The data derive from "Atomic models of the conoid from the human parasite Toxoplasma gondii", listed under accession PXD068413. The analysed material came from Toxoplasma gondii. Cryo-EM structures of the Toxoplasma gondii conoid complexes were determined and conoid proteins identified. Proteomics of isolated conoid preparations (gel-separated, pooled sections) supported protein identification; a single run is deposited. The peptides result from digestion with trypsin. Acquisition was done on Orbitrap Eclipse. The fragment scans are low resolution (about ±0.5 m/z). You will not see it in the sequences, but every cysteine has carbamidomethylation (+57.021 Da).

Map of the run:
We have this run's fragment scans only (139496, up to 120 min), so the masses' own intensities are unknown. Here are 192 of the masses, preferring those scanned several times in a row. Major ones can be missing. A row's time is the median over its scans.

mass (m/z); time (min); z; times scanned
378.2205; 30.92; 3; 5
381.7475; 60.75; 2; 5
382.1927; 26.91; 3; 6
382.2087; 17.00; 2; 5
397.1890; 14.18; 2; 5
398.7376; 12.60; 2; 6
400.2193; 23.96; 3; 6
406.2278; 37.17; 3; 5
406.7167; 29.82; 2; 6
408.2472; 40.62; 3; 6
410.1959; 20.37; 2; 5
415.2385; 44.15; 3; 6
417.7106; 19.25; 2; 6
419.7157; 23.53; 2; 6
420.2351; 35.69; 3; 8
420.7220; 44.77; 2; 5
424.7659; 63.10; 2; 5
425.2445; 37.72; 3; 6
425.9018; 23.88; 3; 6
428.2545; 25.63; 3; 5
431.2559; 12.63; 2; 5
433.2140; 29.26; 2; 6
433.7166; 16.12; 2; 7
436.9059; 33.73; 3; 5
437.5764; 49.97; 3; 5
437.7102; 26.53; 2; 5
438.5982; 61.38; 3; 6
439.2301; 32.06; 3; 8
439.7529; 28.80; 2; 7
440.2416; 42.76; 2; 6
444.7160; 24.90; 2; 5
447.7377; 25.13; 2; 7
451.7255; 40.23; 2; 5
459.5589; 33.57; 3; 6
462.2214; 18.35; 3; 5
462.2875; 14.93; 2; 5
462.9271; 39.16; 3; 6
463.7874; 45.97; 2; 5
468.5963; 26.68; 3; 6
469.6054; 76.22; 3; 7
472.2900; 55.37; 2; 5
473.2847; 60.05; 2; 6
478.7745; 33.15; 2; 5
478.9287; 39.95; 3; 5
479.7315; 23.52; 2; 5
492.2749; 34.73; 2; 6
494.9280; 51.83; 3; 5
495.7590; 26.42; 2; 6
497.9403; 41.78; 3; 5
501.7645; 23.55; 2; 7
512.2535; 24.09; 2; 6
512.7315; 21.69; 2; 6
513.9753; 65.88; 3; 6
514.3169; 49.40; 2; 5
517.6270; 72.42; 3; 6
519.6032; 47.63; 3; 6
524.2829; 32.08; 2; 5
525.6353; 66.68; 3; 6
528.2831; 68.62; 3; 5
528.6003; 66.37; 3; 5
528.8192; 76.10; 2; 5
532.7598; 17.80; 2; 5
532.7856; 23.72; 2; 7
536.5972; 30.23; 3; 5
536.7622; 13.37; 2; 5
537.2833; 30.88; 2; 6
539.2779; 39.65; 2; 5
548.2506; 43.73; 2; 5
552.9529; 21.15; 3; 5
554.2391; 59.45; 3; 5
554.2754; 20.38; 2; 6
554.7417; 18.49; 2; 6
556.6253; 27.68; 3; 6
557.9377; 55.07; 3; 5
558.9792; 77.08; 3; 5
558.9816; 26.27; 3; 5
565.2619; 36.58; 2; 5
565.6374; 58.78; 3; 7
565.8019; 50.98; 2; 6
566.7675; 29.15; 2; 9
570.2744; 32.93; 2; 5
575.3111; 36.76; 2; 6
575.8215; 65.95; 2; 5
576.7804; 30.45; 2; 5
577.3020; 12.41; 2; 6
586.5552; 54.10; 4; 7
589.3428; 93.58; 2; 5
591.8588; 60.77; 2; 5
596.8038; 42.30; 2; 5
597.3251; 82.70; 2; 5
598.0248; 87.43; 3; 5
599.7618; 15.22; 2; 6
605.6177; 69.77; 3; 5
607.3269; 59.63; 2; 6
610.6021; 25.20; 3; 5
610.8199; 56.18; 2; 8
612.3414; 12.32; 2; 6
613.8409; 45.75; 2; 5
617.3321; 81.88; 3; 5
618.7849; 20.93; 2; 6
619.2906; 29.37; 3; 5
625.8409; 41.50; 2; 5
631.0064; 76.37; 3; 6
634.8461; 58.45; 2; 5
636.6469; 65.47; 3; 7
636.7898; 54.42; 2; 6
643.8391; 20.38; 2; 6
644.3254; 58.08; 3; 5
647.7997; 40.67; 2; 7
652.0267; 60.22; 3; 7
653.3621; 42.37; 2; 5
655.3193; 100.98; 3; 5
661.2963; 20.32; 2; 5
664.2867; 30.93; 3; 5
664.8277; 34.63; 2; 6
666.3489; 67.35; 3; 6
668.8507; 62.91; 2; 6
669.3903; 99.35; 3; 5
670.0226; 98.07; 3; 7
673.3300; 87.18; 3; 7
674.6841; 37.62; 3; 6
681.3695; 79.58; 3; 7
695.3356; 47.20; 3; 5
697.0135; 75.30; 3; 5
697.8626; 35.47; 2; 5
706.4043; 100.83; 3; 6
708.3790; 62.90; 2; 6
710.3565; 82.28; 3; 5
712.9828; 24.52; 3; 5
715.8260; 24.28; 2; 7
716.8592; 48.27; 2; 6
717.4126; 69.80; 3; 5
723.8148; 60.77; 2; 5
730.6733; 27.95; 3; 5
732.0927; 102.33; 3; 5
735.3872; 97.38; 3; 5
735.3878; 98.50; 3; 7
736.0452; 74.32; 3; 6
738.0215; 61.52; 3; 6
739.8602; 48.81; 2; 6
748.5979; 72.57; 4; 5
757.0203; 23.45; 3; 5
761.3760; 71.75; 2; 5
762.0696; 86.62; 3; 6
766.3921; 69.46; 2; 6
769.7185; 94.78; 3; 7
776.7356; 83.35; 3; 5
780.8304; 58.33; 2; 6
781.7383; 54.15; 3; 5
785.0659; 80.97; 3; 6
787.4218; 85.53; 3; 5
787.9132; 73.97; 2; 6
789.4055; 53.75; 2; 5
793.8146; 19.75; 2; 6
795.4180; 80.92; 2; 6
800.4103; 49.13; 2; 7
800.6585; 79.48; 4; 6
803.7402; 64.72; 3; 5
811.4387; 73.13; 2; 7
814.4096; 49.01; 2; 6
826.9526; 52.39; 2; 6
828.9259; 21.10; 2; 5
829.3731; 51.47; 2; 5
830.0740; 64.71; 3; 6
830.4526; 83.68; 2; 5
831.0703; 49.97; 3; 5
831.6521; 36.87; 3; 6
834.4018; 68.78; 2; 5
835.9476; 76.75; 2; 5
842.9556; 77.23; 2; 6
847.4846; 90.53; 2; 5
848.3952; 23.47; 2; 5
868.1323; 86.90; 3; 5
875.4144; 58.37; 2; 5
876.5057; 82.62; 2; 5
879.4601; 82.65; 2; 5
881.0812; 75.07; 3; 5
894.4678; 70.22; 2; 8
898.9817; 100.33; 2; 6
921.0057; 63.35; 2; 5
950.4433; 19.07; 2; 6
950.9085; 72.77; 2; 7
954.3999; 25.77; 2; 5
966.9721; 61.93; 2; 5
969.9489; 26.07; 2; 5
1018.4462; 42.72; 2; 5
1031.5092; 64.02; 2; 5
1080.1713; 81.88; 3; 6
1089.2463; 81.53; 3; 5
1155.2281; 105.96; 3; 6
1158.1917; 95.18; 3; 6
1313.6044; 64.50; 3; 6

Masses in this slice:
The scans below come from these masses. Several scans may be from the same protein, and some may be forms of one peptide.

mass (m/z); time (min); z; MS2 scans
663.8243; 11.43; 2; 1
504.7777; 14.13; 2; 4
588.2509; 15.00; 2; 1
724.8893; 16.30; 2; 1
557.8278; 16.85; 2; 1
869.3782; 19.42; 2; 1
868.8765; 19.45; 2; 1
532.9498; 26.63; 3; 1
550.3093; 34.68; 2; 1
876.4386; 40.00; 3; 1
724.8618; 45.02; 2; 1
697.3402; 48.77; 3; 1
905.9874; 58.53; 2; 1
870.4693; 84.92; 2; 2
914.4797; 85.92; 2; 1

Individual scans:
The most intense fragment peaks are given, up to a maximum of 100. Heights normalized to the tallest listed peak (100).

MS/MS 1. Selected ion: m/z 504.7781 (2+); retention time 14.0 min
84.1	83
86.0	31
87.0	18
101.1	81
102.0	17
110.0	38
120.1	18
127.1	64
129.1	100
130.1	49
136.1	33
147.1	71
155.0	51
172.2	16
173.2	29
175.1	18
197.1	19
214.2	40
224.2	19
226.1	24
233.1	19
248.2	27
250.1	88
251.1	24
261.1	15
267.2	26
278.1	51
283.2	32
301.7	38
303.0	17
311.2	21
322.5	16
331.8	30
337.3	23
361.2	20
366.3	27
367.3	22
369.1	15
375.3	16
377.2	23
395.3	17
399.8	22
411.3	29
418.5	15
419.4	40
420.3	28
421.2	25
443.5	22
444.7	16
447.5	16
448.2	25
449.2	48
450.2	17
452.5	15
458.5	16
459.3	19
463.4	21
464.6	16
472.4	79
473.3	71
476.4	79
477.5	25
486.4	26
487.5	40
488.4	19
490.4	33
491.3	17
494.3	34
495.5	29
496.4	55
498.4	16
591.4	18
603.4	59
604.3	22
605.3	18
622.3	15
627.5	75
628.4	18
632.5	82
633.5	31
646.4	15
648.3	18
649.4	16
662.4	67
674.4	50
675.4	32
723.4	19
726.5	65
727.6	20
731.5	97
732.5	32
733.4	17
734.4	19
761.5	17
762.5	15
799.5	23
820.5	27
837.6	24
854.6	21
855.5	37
Proposed sequence: GPQVHELTK
ID confidence: confident
Identified fragments: imm L/I at 86.0; imm H at 110.0; a2 at 127.1; y1-H2O at 129.1; y1 at 147.1; b2 at 155.0; y2 at 248.2; b3 at 283.2; y3 at 361.2; y8++ at 476.4; y4 at 490.4; y5 at 627.5; y5 M+1 at 628.4; b6 at 648.3; y6 at 726.5; y6 M+1 at 727.6; b7 at 761.5; y7 at 854.6

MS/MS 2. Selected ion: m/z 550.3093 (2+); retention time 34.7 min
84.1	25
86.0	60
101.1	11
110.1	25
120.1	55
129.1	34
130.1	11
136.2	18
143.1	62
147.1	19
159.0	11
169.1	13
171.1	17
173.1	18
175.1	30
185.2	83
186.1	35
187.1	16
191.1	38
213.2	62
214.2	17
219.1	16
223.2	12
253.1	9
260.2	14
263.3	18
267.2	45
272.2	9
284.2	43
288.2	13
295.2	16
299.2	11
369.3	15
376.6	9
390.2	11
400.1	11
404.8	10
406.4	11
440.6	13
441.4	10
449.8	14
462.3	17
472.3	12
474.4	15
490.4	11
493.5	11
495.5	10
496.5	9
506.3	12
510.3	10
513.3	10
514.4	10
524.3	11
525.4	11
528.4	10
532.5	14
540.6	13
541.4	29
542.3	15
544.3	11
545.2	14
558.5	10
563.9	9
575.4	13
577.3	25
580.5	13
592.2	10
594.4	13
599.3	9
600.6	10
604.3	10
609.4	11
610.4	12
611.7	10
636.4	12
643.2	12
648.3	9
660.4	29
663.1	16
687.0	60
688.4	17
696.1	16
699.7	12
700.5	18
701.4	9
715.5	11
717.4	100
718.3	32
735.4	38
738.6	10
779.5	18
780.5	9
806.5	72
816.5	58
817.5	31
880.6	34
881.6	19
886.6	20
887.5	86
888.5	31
Proposed sequence: LVAVGGEGEIR
ID confidence: confident
Identified fragments: y1 at 175.1; a2 at 185.2; b2 at 213.2; b3 at 284.2; y2 at 288.2; y4 at 474.4; parent-H2O++ at 541.4; y6 at 660.4; y7 at 717.4; y7 M+1 at 718.3; y8 at 816.5; y8 M+1 at 817.5; y9 at 887.5; y9 M+1 at 888.5

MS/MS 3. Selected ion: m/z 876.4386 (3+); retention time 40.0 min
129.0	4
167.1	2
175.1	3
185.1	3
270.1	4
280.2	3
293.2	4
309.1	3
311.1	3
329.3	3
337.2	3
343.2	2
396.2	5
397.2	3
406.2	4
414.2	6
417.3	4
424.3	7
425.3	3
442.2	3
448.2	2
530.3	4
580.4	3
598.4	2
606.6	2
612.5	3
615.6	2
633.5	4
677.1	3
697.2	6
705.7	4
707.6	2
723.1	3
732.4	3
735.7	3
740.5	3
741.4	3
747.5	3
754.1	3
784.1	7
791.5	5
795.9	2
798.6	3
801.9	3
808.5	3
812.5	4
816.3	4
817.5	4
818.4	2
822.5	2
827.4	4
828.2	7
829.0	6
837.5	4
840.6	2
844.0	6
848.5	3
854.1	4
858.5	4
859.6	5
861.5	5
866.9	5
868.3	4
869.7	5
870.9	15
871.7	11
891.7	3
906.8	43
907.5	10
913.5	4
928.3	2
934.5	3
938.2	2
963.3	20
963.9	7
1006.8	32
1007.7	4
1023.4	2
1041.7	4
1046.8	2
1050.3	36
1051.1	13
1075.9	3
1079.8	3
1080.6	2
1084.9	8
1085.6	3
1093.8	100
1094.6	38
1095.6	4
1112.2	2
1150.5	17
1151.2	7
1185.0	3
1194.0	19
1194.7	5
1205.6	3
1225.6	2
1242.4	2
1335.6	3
Proposed sequence: SGPSLSSSLASSSSPRPEQTQAAAPAR
ID confidence: confident
Identified fragments: y1 at 175.1; b4-H2O at 311.1; b4 at 329.3; y3 at 343.2; b5 at 442.2; b9 at 816.3; y17++ at 870.9; y18++ at 906.8; y9 at 913.5; y19++ at 963.3; y20++ at 1006.8; y21++ at 1050.3; y22-H2O++ or y22-NH3++ at 1084.9; y22++ at 1093.8; y23++ at 1150.5; y24++ at 1194.0

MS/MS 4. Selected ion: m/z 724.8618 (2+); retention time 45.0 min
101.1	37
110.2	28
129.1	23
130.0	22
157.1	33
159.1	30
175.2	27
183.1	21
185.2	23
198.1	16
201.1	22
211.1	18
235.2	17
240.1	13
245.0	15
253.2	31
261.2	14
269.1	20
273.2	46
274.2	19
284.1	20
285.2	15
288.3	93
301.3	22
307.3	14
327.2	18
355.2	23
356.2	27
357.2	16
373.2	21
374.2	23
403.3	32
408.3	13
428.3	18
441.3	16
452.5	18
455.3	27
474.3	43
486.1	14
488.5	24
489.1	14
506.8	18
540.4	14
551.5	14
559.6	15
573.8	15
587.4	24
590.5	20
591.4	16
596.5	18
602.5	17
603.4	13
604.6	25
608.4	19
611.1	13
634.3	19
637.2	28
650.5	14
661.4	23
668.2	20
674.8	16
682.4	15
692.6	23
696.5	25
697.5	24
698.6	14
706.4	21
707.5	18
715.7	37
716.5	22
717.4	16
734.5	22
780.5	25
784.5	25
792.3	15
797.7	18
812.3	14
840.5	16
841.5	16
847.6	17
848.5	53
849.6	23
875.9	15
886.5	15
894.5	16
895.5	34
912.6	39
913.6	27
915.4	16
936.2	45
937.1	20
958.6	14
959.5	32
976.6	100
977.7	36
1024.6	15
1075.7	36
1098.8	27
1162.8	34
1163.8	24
Proposed sequence: ASQSVQNM[Oxidation]LADLR
ID confidence: confident
Identified fragments: b2 at 159.1; y1 at 175.2; b3-H2O at 269.1; y2 at 288.3; b4-H2O at 356.2; b4 at 374.2; y3 at 403.3; b5-H2O at 455.3; y4 at 474.3; y5 at 587.4; parent-H2O++ at 715.7; y6 at 734.5; y7 at 848.5; y7 M+1 at 849.6; b9-NH3 or y8-H2O at 958.6; y8-NH3 at 959.5; y8 at 976.6; y8 M+1 at 977.7; y9 at 1075.7; y10 at 1162.8; y10 M+1 at 1163.8

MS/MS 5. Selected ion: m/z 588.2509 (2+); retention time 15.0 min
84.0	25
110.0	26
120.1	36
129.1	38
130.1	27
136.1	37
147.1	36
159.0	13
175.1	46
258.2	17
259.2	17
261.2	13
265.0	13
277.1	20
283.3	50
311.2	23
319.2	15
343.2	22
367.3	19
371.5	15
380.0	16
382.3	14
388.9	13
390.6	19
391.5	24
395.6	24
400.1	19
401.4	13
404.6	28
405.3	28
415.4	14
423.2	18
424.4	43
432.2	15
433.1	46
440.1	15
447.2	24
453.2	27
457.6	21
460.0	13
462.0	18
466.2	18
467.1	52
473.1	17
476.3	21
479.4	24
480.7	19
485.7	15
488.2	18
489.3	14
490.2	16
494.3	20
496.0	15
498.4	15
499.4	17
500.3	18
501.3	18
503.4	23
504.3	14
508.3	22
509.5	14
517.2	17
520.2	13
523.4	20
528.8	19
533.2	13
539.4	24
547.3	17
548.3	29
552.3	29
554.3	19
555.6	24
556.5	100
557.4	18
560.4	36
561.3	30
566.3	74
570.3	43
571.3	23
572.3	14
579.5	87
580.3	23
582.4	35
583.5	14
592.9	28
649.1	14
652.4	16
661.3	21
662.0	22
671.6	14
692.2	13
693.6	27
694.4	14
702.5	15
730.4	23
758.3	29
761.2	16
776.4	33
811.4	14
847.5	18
Proposed sequence: unidentified

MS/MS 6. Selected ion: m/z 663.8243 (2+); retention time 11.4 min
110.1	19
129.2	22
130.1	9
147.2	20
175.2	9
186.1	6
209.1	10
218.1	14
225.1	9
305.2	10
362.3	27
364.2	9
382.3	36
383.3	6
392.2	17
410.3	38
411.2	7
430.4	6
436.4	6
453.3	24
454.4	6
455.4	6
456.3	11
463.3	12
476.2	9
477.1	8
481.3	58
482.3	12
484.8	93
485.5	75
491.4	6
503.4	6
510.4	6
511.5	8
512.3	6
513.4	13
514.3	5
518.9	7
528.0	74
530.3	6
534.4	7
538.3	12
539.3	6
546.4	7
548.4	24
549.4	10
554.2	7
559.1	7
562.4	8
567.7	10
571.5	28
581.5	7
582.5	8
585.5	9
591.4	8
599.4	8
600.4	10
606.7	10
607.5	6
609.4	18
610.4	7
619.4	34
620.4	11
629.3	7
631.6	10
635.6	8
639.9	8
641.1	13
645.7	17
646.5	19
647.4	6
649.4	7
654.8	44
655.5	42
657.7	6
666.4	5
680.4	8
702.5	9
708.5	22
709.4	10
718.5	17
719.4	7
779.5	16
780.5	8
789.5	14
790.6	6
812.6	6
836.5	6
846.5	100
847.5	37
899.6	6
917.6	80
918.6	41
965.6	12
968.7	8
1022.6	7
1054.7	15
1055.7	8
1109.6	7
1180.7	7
Proposed sequence: GGASHAGAVAGEGSAK
ID confidence: confident
Identified fragments: imm H at 110.1; y1-H2O at 129.2; y1 at 147.2; b3 at 186.1; y2 at 218.1; y3 at 305.2; y4 at 362.3; a5 at 382.3; b5-H2O at 392.2; b5 at 410.3; b5 M+1 at 411.2; a6 at 453.3; b6-H2O at 463.3; b6 at 481.3; b6 M+1 at 482.3; y5 at 491.4; a7 at 510.4; y12++ at 528.0; y6-H2O at 530.3; b7 at 538.3; y6 at 548.4; y6 M+1 at 549.4; y13++ at 571.5; b8 at 609.4; b8 M+1 at 610.4; y7 at 619.4; y7 M+1 at 620.4; y15++ at 635.6; parent-H2O++ at 654.8; a9 at 680.4; b9 at 708.5; b9 M+1 at 709.4; y8 at 718.5; y8 M+1 at 719.4; b10 at 779.5; b10 M+1 at 780.5; y9 at 789.5; y9 M+1 at 790.6; b11 at 836.5; y10 at 846.5; y10 M+1 at 847.5; y11-H2O at 899.6; y11 at 917.6; y11 M+1 at 918.6; b12 at 965.6; b13 at 1022.6; y12 at 1054.7; y12 M+1 at 1055.7; b14 at 1109.6; b15 at 1180.7

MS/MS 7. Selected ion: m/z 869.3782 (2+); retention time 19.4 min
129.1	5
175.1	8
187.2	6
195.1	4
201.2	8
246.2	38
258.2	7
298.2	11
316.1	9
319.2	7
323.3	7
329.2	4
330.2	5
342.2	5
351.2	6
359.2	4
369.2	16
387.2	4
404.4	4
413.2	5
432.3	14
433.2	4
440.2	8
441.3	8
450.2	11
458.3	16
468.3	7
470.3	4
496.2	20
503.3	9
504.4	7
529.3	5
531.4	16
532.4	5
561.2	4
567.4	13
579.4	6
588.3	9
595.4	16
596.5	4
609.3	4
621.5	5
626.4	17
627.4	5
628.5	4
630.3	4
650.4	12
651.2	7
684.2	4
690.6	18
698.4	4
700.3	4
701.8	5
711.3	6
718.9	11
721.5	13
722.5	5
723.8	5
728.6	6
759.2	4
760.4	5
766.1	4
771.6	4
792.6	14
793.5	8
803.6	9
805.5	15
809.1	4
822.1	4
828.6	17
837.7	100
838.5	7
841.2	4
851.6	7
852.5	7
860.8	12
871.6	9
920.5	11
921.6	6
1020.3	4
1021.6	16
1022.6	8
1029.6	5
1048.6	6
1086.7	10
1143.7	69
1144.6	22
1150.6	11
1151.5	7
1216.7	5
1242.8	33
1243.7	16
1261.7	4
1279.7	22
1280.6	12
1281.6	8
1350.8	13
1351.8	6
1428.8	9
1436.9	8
Proposed sequence: EGEAAEETQAAAESSEK with an M+1 precursor
ID confidence: confident
Identified fragments: b2 at 187.2; b3-H2O at 298.2; b3 at 316.1; a4 at 359.2; b4-H2O at 369.2; b4 at 387.2; y4-H2O at 432.3; b5-NH3 at 441.3; y4 at 450.2; b5 at 458.3; y5 at 579.4; y6 at 650.4; b7-H2O at 698.4; y7 at 721.5; y7 M+1 at 722.5; y8 at 792.6; y8 M+1 at 793.5; y9 at 920.5; y9 M+1 at 921.6; y10 at 1021.6; y10 M+1 at 1022.6; y11 at 1150.6; y11 M+1 at 1151.5; y12-H2O at 1261.7; y12 at 1279.7; y12 M+1 at 1280.6; y13 at 1350.8; y13 M+1 at 1351.8

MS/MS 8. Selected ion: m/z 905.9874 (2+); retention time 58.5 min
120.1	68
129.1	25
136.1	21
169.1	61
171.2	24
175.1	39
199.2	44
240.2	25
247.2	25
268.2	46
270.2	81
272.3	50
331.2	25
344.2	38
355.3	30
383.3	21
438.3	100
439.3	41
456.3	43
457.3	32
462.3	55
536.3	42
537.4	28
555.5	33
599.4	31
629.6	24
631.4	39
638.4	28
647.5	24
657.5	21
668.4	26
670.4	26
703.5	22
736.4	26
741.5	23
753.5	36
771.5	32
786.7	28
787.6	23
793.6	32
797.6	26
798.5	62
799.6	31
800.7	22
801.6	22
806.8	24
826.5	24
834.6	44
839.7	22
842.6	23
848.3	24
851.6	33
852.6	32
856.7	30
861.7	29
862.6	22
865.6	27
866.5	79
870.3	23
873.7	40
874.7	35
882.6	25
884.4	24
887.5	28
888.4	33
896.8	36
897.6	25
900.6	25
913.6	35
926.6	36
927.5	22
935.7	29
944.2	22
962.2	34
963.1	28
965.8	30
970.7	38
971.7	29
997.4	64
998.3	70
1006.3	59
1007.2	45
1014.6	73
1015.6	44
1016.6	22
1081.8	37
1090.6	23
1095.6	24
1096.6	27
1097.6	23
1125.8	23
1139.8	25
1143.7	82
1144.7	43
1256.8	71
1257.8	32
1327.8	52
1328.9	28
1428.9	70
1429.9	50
Proposed sequence: VVAITALETDGAASHLSR
ID confidence: confident
Identified fragments: y1 at 175.1; b2 at 199.2; b3 at 270.2; b4 at 383.3; b6 at 555.5; y5 at 599.4; b7 at 668.4; y6 at 670.4; y7 at 741.5; y15++ at 771.5; b8 at 797.6; y8 at 798.5; y8 M+1 at 799.6; y17++ at 856.7; y9 at 913.6; y10 at 1014.6; y10 M+1 at 1015.6; y11 at 1143.7; y11 M+1 at 1144.7; y12 at 1256.8; y12 M+1 at 1257.8; y13 at 1327.8; y13 M+1 at 1328.9; y14 at 1428.9; y14 M+1 at 1429.9

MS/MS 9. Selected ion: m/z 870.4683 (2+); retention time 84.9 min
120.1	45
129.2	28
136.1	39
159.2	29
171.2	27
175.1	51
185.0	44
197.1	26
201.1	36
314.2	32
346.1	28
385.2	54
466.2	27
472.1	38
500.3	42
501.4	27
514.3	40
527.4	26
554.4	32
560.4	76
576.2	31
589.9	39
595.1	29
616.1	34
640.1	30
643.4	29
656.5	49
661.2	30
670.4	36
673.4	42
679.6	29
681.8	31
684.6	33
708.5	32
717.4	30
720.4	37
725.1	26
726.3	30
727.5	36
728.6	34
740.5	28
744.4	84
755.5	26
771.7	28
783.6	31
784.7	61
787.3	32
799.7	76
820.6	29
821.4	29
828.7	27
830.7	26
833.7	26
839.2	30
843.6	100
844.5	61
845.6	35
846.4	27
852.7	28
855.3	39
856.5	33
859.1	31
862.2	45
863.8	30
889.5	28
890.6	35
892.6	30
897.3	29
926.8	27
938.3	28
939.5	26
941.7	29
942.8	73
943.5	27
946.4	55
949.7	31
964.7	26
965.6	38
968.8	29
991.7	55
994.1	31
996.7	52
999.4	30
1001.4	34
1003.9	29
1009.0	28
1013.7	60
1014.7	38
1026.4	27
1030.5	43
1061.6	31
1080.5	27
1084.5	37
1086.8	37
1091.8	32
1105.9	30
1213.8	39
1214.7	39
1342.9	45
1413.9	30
Proposed sequence: AAPSAEEAAVVALGTLGGR
ID confidence: confident
Identified fragments: y1 at 175.1; y10++ at 472.1; b6 at 527.4; y6 at 560.4; b7 at 656.5; y7 at 673.4; b8 at 727.5; y8 at 744.4; y17++ at 799.7; y9 at 843.6; y9 M+1 at 844.5; b10 at 897.3; y10 at 942.8; b11 at 996.7; y11 at 1013.7; y11 M+1 at 1014.7; y12 at 1084.5; y13 at 1213.8; y14 at 1342.9; y15 at 1413.9

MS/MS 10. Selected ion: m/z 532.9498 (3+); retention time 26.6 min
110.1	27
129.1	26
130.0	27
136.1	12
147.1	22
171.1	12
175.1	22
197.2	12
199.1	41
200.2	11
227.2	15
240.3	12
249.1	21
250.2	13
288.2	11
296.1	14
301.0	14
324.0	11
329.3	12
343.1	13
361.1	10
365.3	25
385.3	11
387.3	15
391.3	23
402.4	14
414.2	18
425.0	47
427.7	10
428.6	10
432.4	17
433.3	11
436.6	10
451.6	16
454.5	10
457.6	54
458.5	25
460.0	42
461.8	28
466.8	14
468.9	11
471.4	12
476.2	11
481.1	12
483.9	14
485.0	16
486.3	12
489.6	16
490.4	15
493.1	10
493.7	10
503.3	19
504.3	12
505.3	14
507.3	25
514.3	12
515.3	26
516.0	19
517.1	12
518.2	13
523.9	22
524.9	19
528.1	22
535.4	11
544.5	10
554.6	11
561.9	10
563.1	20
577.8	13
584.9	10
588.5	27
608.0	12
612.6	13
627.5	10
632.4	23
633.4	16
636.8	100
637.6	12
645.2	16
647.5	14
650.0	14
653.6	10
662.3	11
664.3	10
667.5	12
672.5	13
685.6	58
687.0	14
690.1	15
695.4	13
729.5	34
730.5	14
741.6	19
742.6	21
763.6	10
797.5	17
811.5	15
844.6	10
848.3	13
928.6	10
Proposed sequence: KVALAGAADAPEAAGER
ID confidence: confident
Identified fragments: y1 at 175.1; y4 at 432.4; y5 at 503.3; y6 at 632.4; b15++ at 647.5; y14++ at 650.0; y15++ at 685.6; y7 at 729.5; y7 M+1 at 730.5; b9 at 797.5

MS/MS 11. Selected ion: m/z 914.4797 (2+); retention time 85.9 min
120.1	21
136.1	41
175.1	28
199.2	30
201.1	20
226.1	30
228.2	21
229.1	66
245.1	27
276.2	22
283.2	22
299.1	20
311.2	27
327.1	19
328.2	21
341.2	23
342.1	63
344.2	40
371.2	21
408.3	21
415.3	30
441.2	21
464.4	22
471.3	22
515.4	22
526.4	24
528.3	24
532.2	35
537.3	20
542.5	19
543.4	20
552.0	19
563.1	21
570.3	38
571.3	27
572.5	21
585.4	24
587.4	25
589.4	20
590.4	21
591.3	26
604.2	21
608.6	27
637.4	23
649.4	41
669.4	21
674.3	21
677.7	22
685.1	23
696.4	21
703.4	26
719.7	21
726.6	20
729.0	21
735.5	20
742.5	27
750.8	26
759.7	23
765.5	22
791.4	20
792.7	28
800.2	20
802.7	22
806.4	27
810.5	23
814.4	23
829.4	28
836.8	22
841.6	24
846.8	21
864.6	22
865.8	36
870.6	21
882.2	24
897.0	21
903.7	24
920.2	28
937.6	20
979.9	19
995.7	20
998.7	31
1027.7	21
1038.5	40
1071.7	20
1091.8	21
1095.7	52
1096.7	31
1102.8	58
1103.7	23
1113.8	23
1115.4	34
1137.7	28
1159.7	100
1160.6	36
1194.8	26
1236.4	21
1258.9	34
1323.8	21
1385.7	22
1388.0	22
Proposed sequence: VELVEVGPQIDM[Oxidation]VLDR
ID confidence: confident
Identified fragments: y1 at 175.1; a2 at 201.1; b2 at 229.1; b3 at 342.1; b4 at 441.2; b5 at 570.3; y5 at 649.4; b6 at 669.4; b7 at 726.6; y9 at 1102.8; y9 M+1 at 1103.7; y10 at 1159.7; y10 M+1 at 1160.6; y11 at 1258.9

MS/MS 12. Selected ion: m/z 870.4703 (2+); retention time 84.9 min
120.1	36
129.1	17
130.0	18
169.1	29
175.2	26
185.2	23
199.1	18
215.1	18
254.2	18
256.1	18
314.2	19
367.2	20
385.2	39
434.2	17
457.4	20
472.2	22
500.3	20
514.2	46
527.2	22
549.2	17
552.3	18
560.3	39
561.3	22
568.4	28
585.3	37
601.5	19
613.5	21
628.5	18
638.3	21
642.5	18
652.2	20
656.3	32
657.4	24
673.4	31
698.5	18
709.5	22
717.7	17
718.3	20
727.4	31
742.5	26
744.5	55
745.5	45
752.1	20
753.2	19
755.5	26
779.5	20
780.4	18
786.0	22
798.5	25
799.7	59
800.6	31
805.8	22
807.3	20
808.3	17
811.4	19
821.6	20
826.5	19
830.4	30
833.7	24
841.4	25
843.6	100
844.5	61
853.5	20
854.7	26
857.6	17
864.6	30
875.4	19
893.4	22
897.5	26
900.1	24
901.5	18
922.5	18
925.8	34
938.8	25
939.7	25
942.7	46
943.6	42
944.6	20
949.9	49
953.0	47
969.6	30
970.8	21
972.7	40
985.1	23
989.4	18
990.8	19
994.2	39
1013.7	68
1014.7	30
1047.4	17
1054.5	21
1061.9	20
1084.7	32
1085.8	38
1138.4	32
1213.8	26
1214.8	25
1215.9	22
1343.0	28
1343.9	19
The same precursor as scan 9 and at about the same time. The peaks in common include that scan's y7, y8, y9, y10, y11, y12, y13 and y17++.
Proposed sequence: AAPSAEEAAVVALGTLGGR
ID confidence: confident
Identified fragments: y1 at 175.2; b6 at 527.2; y6 at 560.3; b7-H2O at 638.3; b7 at 656.3; y7 at 673.4; b8-H2O at 709.5; b8 at 727.4; y8 at 744.5; b9 at 798.5; y17++ at 799.7; y9 at 843.6; y9 M+1 at 844.5; b10 at 897.5; y10 at 942.7; y11 at 1013.7; y11 M+1 at 1014.7; y12 at 1084.7; y13 at 1213.8; y13 M+1 at 1214.8

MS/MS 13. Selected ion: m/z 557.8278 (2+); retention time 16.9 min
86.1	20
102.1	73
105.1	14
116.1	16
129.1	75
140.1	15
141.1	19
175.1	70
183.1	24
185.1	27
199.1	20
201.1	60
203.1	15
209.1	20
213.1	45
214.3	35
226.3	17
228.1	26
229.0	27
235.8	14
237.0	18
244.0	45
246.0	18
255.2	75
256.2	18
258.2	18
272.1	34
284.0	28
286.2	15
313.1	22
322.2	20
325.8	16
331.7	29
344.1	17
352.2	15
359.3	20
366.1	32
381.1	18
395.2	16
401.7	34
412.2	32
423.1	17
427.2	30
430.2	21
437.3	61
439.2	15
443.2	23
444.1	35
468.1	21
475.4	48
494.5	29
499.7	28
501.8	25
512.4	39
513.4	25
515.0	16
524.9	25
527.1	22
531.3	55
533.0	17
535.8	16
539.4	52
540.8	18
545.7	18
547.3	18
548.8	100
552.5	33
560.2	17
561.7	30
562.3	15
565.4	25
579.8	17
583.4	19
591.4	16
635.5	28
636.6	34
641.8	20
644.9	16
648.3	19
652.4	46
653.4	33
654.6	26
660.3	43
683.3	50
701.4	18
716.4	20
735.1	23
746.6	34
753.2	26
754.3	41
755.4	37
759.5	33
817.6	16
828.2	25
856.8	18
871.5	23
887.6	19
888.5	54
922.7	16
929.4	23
Proposed sequence: unassigned

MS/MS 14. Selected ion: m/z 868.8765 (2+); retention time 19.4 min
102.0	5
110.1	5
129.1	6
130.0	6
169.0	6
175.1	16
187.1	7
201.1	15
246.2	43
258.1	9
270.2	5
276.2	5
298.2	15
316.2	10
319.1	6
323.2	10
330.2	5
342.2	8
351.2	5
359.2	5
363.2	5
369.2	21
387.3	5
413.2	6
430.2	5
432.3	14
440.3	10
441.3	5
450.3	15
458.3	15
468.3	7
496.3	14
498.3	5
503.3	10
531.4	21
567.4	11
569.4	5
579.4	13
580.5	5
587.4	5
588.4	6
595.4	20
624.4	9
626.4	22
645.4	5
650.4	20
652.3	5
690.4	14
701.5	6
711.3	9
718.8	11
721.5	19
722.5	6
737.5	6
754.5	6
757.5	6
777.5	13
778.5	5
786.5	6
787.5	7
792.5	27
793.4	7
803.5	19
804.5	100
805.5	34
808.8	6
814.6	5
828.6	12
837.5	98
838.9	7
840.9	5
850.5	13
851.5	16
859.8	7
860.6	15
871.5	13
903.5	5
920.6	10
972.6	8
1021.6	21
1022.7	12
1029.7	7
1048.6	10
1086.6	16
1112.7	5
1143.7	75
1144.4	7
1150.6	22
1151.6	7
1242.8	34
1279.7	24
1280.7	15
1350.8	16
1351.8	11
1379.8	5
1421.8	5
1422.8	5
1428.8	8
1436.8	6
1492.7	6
Proposed sequence: EGEAAEETQAAAESSEK
ID confidence: confident
Identified fragments: y1-H2O at 129.1; b2 at 187.1; y2 at 276.2; b3-H2O at 298.2; b3 at 316.2; a4 at 359.2; y3 at 363.2; b4-H2O at 369.2; b4 at 387.3; a5 at 430.2; y4-H2O at 432.3; b5-H2O at 440.3; y4 at 450.3; b5 at 458.3; b6-H2O at 569.4; y5 at 579.4; y5 M+1 at 580.5; b6 at 587.4; y6 at 650.4; y7 at 721.5; y7 M+1 at 722.5; y8 at 792.5; y8 M+1 at 793.4; y16++ at 804.5; y9-NH3 at 903.5; y9 at 920.6; y10 at 1021.6; y10 M+1 at 1022.7; y11 at 1150.6; y11 M+1 at 1151.6; y12 at 1279.7; y12 M+1 at 1280.7; y13 at 1350.8; y13 M+1 at 1351.8; y14 at 1421.8; y14 M+1 at 1422.8

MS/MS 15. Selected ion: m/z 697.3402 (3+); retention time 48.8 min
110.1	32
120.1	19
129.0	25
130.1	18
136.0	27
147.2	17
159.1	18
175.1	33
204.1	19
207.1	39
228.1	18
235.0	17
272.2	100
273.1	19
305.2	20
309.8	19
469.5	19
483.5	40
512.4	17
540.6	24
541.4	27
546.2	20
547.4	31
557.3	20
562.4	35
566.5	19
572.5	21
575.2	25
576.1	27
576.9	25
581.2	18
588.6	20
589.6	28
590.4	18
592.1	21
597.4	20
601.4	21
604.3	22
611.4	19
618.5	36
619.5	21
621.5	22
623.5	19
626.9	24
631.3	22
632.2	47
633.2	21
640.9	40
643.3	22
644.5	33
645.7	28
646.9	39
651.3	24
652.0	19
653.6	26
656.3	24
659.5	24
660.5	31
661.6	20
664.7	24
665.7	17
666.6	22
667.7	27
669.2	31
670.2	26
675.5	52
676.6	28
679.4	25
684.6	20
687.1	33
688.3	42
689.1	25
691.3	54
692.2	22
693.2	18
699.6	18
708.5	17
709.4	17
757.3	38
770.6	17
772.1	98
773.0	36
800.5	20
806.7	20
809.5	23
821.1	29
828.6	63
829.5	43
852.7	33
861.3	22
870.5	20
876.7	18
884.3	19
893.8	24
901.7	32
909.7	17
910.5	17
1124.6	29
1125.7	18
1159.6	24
Proposed sequence: no peptide assigned

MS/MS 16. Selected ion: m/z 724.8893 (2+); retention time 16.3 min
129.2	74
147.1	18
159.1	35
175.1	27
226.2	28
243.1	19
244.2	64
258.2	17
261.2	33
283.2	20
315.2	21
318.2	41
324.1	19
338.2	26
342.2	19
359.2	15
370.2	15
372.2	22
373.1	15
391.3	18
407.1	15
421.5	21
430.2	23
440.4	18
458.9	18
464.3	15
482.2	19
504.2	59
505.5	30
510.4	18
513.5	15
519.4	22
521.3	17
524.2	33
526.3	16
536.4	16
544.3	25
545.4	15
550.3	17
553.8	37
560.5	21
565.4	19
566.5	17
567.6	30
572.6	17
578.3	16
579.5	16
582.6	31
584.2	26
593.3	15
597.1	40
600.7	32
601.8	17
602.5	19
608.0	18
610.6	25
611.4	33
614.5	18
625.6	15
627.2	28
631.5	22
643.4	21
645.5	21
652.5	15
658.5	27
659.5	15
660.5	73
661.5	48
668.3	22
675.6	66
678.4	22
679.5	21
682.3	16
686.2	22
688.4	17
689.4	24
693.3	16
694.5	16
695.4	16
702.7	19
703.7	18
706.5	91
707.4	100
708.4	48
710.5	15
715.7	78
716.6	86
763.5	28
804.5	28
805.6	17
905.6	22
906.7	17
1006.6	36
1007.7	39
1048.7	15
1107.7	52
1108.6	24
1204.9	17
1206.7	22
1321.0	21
Proposed sequence: KNVTTTTTGDVVGR
ID confidence: confident
Identified fragments: y1 at 175.1; b2-NH3 at 226.2; b2 at 243.1; b3-H2O at 324.1; b3 at 342.2; y4 at 430.2; y10++ at 504.2; b5-H2O at 526.3; b5 at 544.3; y6 at 602.5; b6-H2O at 627.2; b6 at 645.5; parent-H2O++ at 715.7; y8 at 804.5; y8 M+1 at 805.6; y9 at 905.6; y10 at 1006.6; y11 at 1107.7; y11 M+1 at 1108.6; y12 at 1206.7

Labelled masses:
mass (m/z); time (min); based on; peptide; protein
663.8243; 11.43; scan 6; GGASHAGAVAGEGSAK; Ribosome production factor 2 homolog (A0A125YQE2)
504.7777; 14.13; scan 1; GPQVHELTK; Ribosome production factor 2 homolog (A0A125YQE2)
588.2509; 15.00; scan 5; unassigned; -
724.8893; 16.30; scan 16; KNVTTTTTGDVVGR; Ribosome production factor 2 homolog (A0A125YQE2)
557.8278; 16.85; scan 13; unassigned; -
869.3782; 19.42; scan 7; EGEAAEETQAAAESSEK with an M+1 precursor; SRP40, C-terminal domain-containing protein (A0A7J6KHD7)
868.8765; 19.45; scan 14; EGEAAEETQAAAESSEK; SRP40, C-terminal domain-containing protein (A0A7J6KHD7)
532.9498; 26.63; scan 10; KVALAGAADAPEAAGER; SRP40, C-terminal domain-containing protein (A0A7J6KHD7)
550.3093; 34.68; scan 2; LVAVGGEGEIR; TAF5
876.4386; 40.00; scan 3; SGPSLSSSLASSSSPRPEQTQAAAPAR; TAF5
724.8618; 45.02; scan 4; ASQSVQNM[Oxidation]LADLR; Ribosome production factor 2 homolog (A0A125YQE2)
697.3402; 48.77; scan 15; unassigned; -
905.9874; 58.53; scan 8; VVAITALETDGAASHLSR; Ribosome production factor 2 homolog (A0A125YQE2)
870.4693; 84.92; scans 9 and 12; AAPSAEEAAVVALGTLGGR; TAF5
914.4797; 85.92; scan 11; VELVEVGPQIDM[Oxidation]VLDR; Ribosome production factor 2 homolog (A0A125YQE2)

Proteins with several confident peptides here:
- Scans 1, 4, 6, 8, 11 and 16: 6 peptides of Ribosome production factor 2 homolog (TGME49_232520, A0A125YQE2). These scans cover residues 28-36, 46-58, 177-192, 201-218, 292-307 and 345-358 of its 401 residues.
- Scans 2, 3, 9 and 12: 3 peptides of Transcription initiation factor TFIID subunit TAF5 (TAF5, S8FCN0). These scans cover residues 133-178 and 539-549 of its 1094 residues.
- Scans 7, 10 and 14: 2 peptides of SRP40, C-terminal domain-containing protein (TGRH88_021320, A0A7J6KHD7). These scans cover residues 324-340 and 344-360 of its 506 residues.